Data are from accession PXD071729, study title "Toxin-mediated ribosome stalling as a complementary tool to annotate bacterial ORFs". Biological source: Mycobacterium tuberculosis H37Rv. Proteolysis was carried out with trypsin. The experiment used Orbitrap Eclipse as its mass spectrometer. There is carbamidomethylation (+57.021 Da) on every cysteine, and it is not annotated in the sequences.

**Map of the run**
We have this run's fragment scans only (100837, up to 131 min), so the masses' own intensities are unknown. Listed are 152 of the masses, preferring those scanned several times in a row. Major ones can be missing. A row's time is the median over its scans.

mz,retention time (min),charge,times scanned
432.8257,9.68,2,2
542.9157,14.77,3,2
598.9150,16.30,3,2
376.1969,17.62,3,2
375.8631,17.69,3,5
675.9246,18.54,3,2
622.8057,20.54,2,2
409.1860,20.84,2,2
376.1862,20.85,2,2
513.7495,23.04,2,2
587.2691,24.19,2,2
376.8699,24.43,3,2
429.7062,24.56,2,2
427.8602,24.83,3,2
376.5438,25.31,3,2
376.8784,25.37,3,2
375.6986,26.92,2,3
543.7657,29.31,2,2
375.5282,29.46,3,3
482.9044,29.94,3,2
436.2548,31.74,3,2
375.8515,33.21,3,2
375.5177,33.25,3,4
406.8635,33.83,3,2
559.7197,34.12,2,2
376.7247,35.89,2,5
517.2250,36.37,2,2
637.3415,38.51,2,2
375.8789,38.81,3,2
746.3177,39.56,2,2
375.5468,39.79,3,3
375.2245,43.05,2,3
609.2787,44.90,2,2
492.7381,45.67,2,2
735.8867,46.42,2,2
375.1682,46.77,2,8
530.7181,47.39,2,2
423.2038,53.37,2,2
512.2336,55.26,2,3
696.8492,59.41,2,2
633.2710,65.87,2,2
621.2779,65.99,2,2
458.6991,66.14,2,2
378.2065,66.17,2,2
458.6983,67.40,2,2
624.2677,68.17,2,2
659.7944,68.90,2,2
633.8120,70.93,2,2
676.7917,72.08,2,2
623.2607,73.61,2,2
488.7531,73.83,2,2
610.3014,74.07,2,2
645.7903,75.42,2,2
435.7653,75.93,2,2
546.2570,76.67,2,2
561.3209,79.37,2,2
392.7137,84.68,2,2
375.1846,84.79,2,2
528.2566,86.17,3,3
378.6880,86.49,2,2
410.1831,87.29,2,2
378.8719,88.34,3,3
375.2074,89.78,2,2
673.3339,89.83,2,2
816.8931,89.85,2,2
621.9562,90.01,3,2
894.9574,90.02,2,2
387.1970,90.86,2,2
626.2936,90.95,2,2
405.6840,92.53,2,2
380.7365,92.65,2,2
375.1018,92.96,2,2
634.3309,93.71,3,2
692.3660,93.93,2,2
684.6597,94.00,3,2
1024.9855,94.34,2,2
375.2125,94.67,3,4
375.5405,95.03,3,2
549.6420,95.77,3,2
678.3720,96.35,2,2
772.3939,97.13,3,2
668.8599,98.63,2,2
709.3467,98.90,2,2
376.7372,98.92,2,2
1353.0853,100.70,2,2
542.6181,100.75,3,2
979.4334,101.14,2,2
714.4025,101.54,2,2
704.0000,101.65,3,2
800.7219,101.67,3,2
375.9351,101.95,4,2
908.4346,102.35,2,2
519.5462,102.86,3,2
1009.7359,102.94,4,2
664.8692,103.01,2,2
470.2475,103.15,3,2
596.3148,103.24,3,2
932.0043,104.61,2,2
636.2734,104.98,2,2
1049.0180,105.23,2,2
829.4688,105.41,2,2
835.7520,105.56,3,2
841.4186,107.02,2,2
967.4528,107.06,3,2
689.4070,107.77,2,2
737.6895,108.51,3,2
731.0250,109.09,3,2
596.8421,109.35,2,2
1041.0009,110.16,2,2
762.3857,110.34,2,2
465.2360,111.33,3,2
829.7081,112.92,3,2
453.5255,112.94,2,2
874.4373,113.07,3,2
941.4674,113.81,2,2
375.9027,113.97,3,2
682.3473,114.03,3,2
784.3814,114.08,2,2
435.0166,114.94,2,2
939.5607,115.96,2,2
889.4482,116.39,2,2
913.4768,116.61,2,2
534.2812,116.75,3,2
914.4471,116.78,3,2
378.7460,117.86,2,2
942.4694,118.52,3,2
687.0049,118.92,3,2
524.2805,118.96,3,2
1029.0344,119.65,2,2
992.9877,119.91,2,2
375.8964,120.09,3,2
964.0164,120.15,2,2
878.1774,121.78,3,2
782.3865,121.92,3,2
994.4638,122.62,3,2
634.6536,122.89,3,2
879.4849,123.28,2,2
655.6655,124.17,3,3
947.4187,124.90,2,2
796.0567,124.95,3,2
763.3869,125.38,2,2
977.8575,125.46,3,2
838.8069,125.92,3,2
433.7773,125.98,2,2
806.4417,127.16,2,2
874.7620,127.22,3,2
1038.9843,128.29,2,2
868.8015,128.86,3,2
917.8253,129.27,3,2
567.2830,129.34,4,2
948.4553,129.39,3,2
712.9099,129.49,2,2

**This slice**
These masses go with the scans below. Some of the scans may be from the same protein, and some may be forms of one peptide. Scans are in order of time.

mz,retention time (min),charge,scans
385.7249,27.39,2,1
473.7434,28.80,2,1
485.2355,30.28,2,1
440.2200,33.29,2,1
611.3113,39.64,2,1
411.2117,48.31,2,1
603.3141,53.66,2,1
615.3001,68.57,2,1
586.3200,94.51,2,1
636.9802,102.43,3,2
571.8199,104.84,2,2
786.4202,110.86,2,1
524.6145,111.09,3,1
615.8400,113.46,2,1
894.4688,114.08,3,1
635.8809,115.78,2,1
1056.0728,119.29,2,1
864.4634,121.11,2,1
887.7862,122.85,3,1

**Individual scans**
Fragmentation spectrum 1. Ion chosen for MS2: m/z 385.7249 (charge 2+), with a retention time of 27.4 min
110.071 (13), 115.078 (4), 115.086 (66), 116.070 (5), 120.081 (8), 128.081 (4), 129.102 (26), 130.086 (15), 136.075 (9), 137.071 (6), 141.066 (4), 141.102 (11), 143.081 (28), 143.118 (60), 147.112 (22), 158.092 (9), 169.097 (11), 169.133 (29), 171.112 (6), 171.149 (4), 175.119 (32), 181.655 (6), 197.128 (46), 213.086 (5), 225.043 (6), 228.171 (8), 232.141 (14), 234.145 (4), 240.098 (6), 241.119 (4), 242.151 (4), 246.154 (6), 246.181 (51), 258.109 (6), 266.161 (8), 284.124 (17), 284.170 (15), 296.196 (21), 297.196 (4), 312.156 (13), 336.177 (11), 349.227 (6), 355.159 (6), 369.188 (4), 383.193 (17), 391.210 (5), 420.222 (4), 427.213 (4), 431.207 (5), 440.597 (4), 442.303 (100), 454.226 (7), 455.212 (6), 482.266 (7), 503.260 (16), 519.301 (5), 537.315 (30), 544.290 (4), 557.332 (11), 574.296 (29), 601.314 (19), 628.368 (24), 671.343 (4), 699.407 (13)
Fragment ions:
115.086  a2
129.102  y1-H2O
130.086  y1-NH3
143.081  b2
147.112  y1
228.171  y2-H2O
246.181  y2
258.109  internal AAD
284.124  internal ADP
296.196  internal PVV
312.156  internal DPV
355.159  internal AADP
383.193  internal ADPV
442.303  y4
557.332  y5
628.368  y6
699.407  y7
Match: AAADPVVK
ID confidence: secure

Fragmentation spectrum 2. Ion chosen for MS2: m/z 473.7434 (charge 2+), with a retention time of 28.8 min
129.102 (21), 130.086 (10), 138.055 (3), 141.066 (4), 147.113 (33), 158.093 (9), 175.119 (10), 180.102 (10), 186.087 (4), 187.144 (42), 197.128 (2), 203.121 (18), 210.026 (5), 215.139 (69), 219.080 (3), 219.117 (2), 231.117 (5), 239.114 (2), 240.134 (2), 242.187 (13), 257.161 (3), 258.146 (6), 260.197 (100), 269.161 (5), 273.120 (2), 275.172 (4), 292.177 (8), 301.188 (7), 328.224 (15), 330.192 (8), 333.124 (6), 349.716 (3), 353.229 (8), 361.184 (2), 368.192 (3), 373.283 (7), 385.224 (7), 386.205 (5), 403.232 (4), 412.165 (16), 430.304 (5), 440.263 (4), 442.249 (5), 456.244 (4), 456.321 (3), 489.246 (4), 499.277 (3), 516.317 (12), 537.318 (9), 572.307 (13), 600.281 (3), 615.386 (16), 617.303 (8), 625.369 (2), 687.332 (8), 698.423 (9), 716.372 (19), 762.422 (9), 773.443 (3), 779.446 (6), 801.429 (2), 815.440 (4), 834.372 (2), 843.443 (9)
Fragment ions:
158.093  y1-NH3
175.119  y1
203.121  a2
231.117  b2
273.120  y2-NH3
361.184  y3
489.246  y4
600.281  y5-NH3
617.303  y5
716.372  y6
815.440  y7
Match: MVVQQADR
ID confidence: probable
Looks chimeric with: NAM[Oxidation]VLQQK (2+), giving y1 147.113, b2 186.087, y2 275.172, b3 333.124, y3 403.232, y4 516.317, y5 615.386, y6 762.422

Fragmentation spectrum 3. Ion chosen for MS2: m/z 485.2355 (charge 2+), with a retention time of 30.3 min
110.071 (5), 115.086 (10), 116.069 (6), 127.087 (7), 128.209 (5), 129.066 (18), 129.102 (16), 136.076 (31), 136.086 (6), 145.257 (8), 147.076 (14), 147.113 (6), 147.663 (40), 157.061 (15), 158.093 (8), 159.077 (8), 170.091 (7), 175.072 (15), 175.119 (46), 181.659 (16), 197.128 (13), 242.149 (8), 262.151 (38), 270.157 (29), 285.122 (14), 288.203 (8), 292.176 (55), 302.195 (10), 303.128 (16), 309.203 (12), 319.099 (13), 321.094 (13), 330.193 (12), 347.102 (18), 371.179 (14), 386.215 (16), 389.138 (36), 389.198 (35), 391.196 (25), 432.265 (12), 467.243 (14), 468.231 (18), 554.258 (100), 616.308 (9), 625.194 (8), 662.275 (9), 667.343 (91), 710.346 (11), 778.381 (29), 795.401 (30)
Fragment ions:
136.076  immonium Y
147.076  a2
157.061  b2-H2O
158.093  y1-NH3
175.072  b2
175.119  y1
242.149  internal QL
262.151  y2
285.122  b3-H2O
303.128  b3
389.198  y6-H2O^2
391.196  y3
554.258  y4
667.343  y5
778.381  y6-NH3
795.401  y6
Match: SSQLYESR
ID confidence: secure

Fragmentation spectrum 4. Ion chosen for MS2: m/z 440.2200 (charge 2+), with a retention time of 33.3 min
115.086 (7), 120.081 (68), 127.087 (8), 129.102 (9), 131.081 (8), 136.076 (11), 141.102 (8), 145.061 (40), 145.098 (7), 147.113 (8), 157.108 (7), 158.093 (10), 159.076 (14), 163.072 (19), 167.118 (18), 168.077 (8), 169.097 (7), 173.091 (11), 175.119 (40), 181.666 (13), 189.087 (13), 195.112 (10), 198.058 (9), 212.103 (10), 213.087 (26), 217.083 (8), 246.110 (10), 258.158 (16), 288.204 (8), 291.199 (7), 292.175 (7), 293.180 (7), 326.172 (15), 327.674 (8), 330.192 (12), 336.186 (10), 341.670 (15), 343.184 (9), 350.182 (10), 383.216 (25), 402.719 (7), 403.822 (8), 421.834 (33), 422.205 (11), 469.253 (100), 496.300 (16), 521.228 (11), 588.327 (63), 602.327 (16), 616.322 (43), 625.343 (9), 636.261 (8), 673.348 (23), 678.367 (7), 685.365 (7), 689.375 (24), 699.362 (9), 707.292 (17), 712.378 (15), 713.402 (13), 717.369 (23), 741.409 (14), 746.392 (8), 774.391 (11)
Fragment ions:
120.081  immonium F
145.061  y2-H2O
163.072  y2
246.110  y3-H2O
258.158  b2
350.182  b6-H2O^2
469.253  b4
588.327  a5
616.322  b5
689.375  a6
699.362  b6-H2O
717.369  b6
746.392  a7
774.391  b7
Match: RTPNFTGS
ID confidence: secure

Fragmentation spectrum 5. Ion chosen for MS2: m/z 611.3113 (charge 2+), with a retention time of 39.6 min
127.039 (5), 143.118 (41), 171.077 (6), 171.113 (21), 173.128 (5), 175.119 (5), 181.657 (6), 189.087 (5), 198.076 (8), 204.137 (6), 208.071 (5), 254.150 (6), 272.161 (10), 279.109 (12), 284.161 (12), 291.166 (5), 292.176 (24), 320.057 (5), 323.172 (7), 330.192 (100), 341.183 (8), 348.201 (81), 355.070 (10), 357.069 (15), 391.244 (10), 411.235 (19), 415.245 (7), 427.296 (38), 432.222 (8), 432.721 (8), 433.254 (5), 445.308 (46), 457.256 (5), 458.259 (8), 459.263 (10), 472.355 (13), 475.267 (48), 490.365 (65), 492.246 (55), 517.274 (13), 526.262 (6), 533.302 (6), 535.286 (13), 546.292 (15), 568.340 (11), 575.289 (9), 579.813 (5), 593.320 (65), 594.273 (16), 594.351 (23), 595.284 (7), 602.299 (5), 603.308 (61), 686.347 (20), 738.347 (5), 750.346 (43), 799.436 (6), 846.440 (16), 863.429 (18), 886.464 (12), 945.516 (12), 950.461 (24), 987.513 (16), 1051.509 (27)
Fragment ions:
143.118  a2
171.113  b2
204.137  y2
254.150  b3-H2O
272.161  b3
291.166  y3
341.183  b4-H2O
432.222  y9^2
432.721  y9^2 iso1
526.262  y11^2
546.292  y6
602.299  precursor-H2O^2
603.308  y7
686.347  y8-CH4SO
750.346  y8
799.436  y9-CH4SO
863.429  y9
886.464  y10-CH4SO
950.461  y10
987.513  y11-CH4SO
1051.509  y11
Match: AVTSLM[Oxidation]GPTGSGK
ID confidence: secure

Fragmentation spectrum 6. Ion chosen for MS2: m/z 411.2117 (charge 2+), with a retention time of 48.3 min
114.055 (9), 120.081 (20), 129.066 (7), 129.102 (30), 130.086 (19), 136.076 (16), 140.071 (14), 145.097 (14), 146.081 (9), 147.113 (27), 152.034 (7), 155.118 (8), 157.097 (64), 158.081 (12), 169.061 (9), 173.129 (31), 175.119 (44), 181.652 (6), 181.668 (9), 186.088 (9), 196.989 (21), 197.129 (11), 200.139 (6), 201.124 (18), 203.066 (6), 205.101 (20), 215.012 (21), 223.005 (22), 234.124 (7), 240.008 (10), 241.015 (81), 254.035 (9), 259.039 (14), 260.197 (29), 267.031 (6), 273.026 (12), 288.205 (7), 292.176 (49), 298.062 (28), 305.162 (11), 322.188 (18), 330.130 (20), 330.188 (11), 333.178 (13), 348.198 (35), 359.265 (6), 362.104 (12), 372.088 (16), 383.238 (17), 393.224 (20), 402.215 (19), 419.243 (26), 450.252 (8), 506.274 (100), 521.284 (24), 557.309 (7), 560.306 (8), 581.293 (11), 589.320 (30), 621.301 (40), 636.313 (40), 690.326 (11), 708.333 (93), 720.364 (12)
Fragment ions:
120.081  immonium F
173.129  a2
175.119  y1
201.124  b2
305.162  y2-NH3
322.188  y2
402.215  y3-NH3
419.243  y3
506.274  y4
621.301  y5
690.326  y6-H2O
708.333  y6
Match: LSDSPFR
ID confidence: secure

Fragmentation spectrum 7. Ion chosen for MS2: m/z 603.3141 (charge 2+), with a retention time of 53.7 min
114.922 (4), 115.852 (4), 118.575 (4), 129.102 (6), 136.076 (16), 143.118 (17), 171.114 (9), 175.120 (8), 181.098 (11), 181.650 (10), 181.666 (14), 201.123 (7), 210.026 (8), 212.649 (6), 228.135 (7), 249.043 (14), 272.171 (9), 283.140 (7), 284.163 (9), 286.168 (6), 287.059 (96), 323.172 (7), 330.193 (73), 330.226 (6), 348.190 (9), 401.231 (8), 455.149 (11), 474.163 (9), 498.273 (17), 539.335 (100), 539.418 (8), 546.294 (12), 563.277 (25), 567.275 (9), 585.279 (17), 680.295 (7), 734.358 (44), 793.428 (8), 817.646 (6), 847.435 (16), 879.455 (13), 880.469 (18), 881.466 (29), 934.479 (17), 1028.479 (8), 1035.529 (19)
Against scan 5, the neutral mass is about 15.99 Da lighter. The peaks in common include scan 5's b2 and y6. Shifted by that mass: that scan's y8 to 734.358, y9 to 847.435, y10 to 934.479, y11 to 1035.529.
Fragment ions:
129.102  y1-H2O
143.118  a2
171.114  b2
348.190  y4
546.294  y6
734.358  y8
847.435  y9
934.479  y10
1035.529  y11
Match: AVTSLMGPTGSGK
ID confidence: secure

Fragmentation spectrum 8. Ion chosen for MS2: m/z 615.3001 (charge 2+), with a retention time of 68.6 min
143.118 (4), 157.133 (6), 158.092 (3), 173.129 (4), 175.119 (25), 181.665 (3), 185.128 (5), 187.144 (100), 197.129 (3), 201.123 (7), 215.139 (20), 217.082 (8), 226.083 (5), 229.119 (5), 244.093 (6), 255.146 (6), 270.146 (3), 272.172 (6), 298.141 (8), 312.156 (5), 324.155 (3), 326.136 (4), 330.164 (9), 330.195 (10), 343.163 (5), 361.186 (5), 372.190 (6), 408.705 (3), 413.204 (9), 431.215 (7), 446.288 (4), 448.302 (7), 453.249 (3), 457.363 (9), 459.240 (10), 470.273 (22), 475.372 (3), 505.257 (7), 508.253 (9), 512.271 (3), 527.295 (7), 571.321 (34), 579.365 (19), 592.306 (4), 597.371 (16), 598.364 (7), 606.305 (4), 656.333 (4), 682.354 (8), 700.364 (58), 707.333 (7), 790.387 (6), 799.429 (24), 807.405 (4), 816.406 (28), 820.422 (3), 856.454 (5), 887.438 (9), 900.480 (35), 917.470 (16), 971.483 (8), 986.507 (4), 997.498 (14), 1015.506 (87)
Fragment ions:
158.092  y1-NH3
175.119  y1
226.083  b2-H2O
244.093  b2
326.136  b3-NH3
343.163  b3
408.705  y7^2
431.215  y3-NH3
505.257  y4
592.306  b6-H2O
606.305  precursor-H2O^2
707.333  b7-H2O
816.406  y7
887.438  y8
986.507  y9
Match: QDVAPVDGCIR
ID confidence: secure
Looks chimeric with: TLDTVETPTPR (2+), giving b2 215.139, y2 272.172, b3 330.164, y4 470.273, y5 571.321, y6 700.364, y7 799.429, y8 900.480, y9 1015.506

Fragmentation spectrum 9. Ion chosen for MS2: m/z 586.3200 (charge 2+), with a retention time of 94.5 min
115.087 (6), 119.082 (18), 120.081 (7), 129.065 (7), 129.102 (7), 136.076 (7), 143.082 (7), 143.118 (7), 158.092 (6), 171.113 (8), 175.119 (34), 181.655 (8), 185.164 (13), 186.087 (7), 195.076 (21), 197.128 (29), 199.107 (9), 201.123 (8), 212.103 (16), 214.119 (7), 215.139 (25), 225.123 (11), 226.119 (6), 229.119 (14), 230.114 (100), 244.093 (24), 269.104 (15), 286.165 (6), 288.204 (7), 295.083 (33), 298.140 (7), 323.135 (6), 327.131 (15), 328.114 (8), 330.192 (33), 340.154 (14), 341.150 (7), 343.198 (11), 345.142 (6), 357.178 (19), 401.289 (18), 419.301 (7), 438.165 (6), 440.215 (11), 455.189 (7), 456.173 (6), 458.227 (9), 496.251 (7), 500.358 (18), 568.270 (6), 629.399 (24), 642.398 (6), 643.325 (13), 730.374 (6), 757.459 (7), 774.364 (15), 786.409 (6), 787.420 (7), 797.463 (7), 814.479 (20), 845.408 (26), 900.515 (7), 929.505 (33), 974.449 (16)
Fragment ions:
158.092  y1-NH3
175.119  y1
215.139  a2
225.123  b2-H2O
288.204  y2
340.154  b3-H2O
357.178  internal QEV
401.289  y3
500.358  y4
629.399  y5
757.459  y6
797.463  y7-NH3
814.479  y7
929.505  y8
Match: ELDGQEVLLR
ID confidence: secure
Looks chimeric with: TPEAMFSYAR (2+), giving b2 199.107, y4 496.251, y5 643.325, y6 774.364, y8 974.449

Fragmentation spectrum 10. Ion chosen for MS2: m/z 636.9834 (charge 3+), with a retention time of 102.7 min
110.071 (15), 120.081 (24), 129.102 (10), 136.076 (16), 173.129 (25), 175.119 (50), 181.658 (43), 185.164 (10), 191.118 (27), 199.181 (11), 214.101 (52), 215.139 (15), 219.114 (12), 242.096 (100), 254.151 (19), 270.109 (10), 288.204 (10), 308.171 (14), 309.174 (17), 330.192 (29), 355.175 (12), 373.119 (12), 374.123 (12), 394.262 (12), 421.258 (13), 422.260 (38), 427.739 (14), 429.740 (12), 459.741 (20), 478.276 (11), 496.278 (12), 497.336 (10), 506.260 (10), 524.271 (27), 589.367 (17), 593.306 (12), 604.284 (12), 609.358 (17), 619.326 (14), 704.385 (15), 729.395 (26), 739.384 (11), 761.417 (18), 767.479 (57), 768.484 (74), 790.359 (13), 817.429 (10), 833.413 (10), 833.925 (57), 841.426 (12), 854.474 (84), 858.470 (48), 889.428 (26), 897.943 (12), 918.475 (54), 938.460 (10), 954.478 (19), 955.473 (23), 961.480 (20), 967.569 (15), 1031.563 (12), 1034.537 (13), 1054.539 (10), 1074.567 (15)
Fragment ions:
110.071  immonium H
175.119  y1
288.204  y2
429.740  y8^2
478.276  b4
589.367  y5
704.385  y6
761.417  y7
858.470  y8
Match: HVIQCEGPEPGDSLTLR as its M+1 isotope
ID confidence: probable

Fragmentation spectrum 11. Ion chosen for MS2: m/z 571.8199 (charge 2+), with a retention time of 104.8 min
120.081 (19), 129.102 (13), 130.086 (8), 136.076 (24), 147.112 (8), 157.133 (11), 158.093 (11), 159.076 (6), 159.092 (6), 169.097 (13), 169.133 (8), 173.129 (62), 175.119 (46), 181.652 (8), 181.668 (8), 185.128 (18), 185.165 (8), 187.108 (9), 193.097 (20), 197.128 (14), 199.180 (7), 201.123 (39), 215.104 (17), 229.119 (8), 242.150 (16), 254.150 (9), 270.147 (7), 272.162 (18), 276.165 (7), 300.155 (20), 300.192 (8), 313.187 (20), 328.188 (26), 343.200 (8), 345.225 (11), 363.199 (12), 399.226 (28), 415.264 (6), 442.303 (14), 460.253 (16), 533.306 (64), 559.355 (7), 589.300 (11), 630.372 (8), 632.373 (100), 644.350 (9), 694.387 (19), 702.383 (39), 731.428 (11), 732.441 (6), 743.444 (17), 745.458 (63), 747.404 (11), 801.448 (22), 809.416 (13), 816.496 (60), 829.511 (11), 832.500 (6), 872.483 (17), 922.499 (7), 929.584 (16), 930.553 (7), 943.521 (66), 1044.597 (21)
Fragment ions: none made
Match: not identified
Some peaks fit a peptide that may have been co-isolated: VDIAIVGLSTR (2+), giving y1 175.119, b2 215.104, y2 276.165, b3 328.188, y3 363.199, b4 399.226, y5 533.306, y6 632.373, y7 745.458, y8 816.496, y9 929.584

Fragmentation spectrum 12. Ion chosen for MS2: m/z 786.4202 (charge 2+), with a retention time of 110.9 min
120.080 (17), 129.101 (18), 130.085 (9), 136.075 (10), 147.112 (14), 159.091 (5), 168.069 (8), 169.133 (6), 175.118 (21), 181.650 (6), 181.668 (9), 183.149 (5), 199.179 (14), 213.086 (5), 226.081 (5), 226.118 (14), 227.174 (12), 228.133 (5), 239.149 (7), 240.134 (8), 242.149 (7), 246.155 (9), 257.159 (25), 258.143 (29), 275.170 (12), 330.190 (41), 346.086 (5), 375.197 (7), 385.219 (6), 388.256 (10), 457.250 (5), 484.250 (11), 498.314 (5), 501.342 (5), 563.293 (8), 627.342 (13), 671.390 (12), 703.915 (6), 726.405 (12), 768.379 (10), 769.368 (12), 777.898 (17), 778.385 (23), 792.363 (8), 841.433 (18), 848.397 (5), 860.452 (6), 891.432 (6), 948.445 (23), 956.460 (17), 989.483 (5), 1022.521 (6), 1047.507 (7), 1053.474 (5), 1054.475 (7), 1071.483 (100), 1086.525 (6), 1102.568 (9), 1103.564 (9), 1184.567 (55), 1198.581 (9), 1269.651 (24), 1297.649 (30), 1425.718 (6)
Fragment ions:
129.101  y1-H2O
130.085  y1-NH3
147.112  y1
199.179  internal LI-CO
227.174  internal LI
239.149  b2-NH3
242.149  internal IQ
257.159  y2-H2O
258.143  y2-NH3
275.170  y2
346.086  internal DDD
385.219  b3
388.256  y3
501.342  y4
627.342  b5
726.405  b6
777.898  precursor-NH3^2
841.433  b7
956.460  b8
1053.474  b9-H2O
1054.475  b9-NH3
1071.483  b9
1184.567  b10
1297.649  b11
1425.718  b12
Match: RVEIEVDDDLIQK
ID confidence: secure

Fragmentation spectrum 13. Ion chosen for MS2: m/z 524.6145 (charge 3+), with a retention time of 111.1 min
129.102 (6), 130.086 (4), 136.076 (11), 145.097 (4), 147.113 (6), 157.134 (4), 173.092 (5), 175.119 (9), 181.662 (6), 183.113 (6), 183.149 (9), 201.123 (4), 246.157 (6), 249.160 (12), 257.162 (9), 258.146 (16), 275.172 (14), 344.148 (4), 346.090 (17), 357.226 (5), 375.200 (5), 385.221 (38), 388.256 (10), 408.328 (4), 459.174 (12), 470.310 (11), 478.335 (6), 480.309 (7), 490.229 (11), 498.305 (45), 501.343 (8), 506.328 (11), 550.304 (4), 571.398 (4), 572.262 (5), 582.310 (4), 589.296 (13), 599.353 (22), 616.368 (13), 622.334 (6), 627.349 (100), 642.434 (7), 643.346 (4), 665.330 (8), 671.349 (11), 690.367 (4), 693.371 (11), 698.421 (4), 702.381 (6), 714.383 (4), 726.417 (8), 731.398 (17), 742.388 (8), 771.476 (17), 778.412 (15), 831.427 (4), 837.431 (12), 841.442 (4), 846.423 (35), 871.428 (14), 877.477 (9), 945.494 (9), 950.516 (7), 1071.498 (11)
Same neutral mass as scan 12, at another charge and at about the same time. Recurring here: that scan's b5, b6, b7, b9, y1, y2, y3 and y4.
Fragment ions:
129.102  y1-H2O
130.086  y1-NH3
147.113  y1
257.162  y2-H2O
258.146  y2-NH3
275.172  y2
344.148  internal EVD
346.090  internal DDD
357.226  a3
385.221  b3
388.256  y3
459.174  internal EVDD
470.310  a4
498.305  b4
501.343  y4
599.353  a5
616.368  y5
627.349  b5
698.421  a6
726.417  b6
731.398  y6
841.442  b7
846.423  y7
945.494  y8
1071.498  b9
Match: RVEIEVDDDLIQK
ID confidence: secure
Looks chimeric with: RDLGASAAELVDEAR (3+), giving y1 175.119, y2 246.157, y3 375.200, y4 490.229, y5 589.296, b7 671.349, y6 702.381, b8 742.388, y7 831.427, b9 871.428

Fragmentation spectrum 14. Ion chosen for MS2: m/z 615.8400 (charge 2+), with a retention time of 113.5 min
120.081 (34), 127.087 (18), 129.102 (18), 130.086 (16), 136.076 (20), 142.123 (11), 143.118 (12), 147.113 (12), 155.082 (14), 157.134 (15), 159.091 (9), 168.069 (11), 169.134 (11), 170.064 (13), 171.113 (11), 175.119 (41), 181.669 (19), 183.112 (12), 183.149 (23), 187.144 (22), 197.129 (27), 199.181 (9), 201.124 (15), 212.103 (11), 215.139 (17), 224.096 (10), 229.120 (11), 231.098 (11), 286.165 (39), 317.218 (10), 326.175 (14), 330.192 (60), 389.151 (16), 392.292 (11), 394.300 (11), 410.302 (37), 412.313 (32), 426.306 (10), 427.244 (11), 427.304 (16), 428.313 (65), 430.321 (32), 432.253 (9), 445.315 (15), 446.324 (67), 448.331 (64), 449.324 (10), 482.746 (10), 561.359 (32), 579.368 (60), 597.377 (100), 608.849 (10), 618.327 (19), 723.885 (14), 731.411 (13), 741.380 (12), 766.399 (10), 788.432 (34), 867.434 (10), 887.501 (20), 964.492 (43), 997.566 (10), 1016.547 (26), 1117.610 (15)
Fragment ions:
129.102  y1-H2O
130.086  y1-NH3
147.113  y1
159.091  immonium W
187.144  a2
197.129  b2-H2O
215.139  b2
317.218  y3
326.175  b3-H2O
618.327  y5
731.411  y6
788.432  y7
887.501  y8
1016.547  y9
Match: LTEVGLWDAVK
ID confidence: secure

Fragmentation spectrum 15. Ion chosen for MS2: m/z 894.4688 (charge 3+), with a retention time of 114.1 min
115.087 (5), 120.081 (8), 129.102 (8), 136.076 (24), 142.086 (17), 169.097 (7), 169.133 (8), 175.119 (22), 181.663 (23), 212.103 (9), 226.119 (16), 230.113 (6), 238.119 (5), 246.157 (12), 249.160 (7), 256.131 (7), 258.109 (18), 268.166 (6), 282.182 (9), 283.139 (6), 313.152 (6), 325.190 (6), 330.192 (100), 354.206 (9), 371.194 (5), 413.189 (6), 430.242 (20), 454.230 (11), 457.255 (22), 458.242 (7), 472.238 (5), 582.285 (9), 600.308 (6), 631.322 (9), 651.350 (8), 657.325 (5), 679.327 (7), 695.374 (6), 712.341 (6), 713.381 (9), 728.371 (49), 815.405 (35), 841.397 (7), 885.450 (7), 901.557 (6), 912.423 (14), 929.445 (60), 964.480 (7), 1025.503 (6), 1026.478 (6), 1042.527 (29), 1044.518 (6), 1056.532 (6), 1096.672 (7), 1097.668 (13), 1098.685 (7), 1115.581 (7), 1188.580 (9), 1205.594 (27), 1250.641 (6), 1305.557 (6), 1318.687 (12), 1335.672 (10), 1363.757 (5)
Fragment ions:
136.076  immonium Y
169.097  internal PA
175.119  y1
212.103  internal NP
226.119  internal PQ
230.113  a3
238.119  internal SPA-H2O
256.131  internal SPA
258.109  b3
268.166  internal LGP
282.182  internal PAL
283.139  internal GPQ
313.152  internal PQS
371.194  b4
430.242  y4
454.230  b5-H2O
472.238  b5
582.285  b6-H2O
631.322  y6
695.374  b7-H2O
713.381  b7
728.371  y7
815.405  y8
912.423  y9-NH3
929.445  y9
1025.503  y10-NH3
1042.527  y10
1205.594  y11
1250.641  b13
1318.687  y12
Match: ADALTQLGPQSPALLYLNSPSNPTGR
ID confidence: secure

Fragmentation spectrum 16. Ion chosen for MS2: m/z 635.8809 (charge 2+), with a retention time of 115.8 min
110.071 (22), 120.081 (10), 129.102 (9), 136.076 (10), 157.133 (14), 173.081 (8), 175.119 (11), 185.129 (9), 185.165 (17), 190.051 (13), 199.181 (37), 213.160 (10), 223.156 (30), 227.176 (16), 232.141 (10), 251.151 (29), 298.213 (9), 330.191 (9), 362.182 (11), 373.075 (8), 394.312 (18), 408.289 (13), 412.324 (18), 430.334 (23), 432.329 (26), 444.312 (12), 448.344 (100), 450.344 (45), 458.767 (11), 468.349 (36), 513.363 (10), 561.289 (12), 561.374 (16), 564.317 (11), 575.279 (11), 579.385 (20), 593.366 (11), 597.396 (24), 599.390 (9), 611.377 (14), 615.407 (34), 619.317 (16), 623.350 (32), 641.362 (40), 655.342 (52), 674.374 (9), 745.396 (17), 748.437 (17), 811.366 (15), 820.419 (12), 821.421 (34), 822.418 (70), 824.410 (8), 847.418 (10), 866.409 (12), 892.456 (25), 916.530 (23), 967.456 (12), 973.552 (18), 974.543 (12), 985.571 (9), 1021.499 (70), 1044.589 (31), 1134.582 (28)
Fragment ions:
120.081  immonium F
129.102  y1-H2O
199.181  a2
227.176  b2
298.213  b3
458.767  y9^2
564.317  y5
748.437  y7
916.530  y9
973.552  y10
1044.589  y11
Match: LLAGPALAFAQAK
ID confidence: probable

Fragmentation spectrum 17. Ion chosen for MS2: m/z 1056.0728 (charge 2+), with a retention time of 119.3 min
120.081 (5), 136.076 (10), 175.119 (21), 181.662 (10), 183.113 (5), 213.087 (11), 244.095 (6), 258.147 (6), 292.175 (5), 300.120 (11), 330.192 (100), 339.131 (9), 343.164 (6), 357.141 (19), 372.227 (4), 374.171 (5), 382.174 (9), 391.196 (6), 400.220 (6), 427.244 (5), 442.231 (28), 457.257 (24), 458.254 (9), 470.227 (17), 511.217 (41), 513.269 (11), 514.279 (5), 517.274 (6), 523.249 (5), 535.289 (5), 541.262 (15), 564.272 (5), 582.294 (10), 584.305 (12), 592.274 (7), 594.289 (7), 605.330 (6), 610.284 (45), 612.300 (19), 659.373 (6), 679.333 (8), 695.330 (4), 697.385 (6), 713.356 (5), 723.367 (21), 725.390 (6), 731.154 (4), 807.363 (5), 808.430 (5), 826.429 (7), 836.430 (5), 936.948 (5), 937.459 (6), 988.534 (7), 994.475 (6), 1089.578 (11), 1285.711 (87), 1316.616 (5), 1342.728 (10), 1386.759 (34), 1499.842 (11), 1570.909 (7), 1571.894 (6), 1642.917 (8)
Fragment ions:
175.119  y1
213.087  b2
258.147  internal SGI
300.120  b3
339.131  b4-H2O
357.141  b4
374.171  y3-NH3
391.196  y3
442.231  a5
470.227  b5
513.269  a6
523.249  b6-H2O
541.262  b6
584.305  a7
594.289  b7-H2O
605.330  y5
612.300  b7
697.385  a8
725.390  b8
808.430  b9-H2O
826.429  b9
988.534  y9
1089.578  y10
1285.711  y12
1386.759  y13
1499.842  y14
Match: PDSGIAALTPVTGLNVTLTDR
ID confidence: secure

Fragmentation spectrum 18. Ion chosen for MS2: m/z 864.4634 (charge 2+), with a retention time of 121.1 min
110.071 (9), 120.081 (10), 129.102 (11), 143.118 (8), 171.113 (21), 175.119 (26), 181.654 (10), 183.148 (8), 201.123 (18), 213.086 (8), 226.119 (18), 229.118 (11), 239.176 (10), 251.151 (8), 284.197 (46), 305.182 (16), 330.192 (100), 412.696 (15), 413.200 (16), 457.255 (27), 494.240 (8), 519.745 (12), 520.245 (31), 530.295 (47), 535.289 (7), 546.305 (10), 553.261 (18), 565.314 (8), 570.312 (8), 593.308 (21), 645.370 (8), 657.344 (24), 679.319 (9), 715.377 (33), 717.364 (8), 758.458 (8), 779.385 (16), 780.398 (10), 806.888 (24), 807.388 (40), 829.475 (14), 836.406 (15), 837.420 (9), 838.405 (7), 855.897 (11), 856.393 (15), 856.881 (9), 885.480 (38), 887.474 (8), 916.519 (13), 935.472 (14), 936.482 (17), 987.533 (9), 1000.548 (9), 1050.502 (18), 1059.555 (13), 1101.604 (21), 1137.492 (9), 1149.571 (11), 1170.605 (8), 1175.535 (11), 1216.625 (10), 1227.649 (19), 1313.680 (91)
Fragment ions:
143.118  a2
171.113  b2
175.119  y1
284.197  b3
457.255  y5-H2O
546.305  y6
645.370  y7
657.344  y15^2
758.458  y8
916.519  y10
1101.604  y13
1216.625  y14
1313.680  y15
Match: VALMPDGGASALVAAATGR
ID confidence: secure
Looks chimeric with: HLQDVWGVDVSGAGGNIGIGGAPQTGK (3+), giving b2 251.151, y3 305.182, y5 530.295, b5 593.308, y8 715.377, b6 779.385, b7 836.406, y10 885.480, b8 935.472, b9 1050.502, b10 1149.571

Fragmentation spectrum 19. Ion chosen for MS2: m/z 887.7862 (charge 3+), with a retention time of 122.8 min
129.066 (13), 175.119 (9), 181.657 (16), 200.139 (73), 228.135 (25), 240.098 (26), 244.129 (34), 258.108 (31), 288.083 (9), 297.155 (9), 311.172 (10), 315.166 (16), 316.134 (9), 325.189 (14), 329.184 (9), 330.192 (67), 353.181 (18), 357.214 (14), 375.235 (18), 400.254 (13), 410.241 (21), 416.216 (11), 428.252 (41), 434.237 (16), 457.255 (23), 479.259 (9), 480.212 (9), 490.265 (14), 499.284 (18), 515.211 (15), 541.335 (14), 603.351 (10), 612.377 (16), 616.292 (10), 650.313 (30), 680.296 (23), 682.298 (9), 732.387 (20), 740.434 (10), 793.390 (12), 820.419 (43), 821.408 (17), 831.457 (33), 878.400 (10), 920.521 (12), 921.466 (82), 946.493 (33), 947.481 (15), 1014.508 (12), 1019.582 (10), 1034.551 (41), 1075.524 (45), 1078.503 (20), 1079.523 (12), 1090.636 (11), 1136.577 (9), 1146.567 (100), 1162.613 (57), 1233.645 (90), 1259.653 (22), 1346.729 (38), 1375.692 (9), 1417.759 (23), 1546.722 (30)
Fragment ions:
200.139  a3
228.135  b3
479.259  y5
920.521  y9
1019.582  y10
1090.636  y11
Match: LGGQSGAADVDAAAPAM[Oxidation]AAVNLTLGFAGK as its M+1 isotope
ID confidence: uncertain

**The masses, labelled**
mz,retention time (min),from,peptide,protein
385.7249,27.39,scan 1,AAADPVVK,echA11
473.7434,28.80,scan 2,MVVQQADR,Rv1825
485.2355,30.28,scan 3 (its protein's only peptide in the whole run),SSQLYESR,narX (rests on one peptide)
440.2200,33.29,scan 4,RTPNFTGS,echA11
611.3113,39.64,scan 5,AVTSLM[Oxidation]GPTGSGK,pstB2
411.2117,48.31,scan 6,LSDSPFR,pstB2
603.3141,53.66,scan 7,AVTSLMGPTGSGK,pstB2
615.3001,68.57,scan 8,QDVAPVDGCIR,Probable conserved membrane protein (O06298)
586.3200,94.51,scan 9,ELDGQEVLLR,echA11
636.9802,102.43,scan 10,HVIQCEGPEPGDSLTLR as its M+1 isotope,Probable conserved membrane protein (O06298)
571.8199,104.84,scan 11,unknown,-
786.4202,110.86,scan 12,RVEIEVDDDLIQK,Rv0634A
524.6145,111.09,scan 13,RVEIEVDDDLIQK,Rv0634A
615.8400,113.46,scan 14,LTEVGLWDAVK,pstB2
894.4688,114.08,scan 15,ADALTQLGPQSPALLYLNSPSNPTGR,Rv1178
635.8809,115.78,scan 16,LLAGPALAFAQAK,echA11
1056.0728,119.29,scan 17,PDSGIAALTPVTGLNVTLTDR,echA11
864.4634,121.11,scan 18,VALMPDGGASALVAAATGR,echA11
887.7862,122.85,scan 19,LGGQSGAADVDAAAPAM[Oxidation]AAVNLTLGFAGK as its M+1 isotope (uncertain),"pstB2, if the peptide is right"

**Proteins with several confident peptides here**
- Scans 1, 4, 9, 16, 17 and 18: 6 peptides of Probable enoyl-CoA hydratase EchA11 (Enoyl hydrase) (Unsaturated acyl-CoA hydratase) (Crotonase) (echA11, O06541). These scans cover residues 2-22, 52-59, 145-163, 207-219, 237-246 and 261-268 of its 268 residues.
- Scans 5, 6, 7 and 14: 3 peptides of Phosphate import ATP-binding protein PstB 2 (pstB2, P9WQK9). These scans cover residues 48-60, 144-154 and 157-163 of its 276 residues. Scan 19 may belong here too.
- Scans 8 and 10: 2 peptides of Probable conserved membrane protein (Rv0347, O06298). These scans cover residues 171-181 and 227-243 of its 328 residues.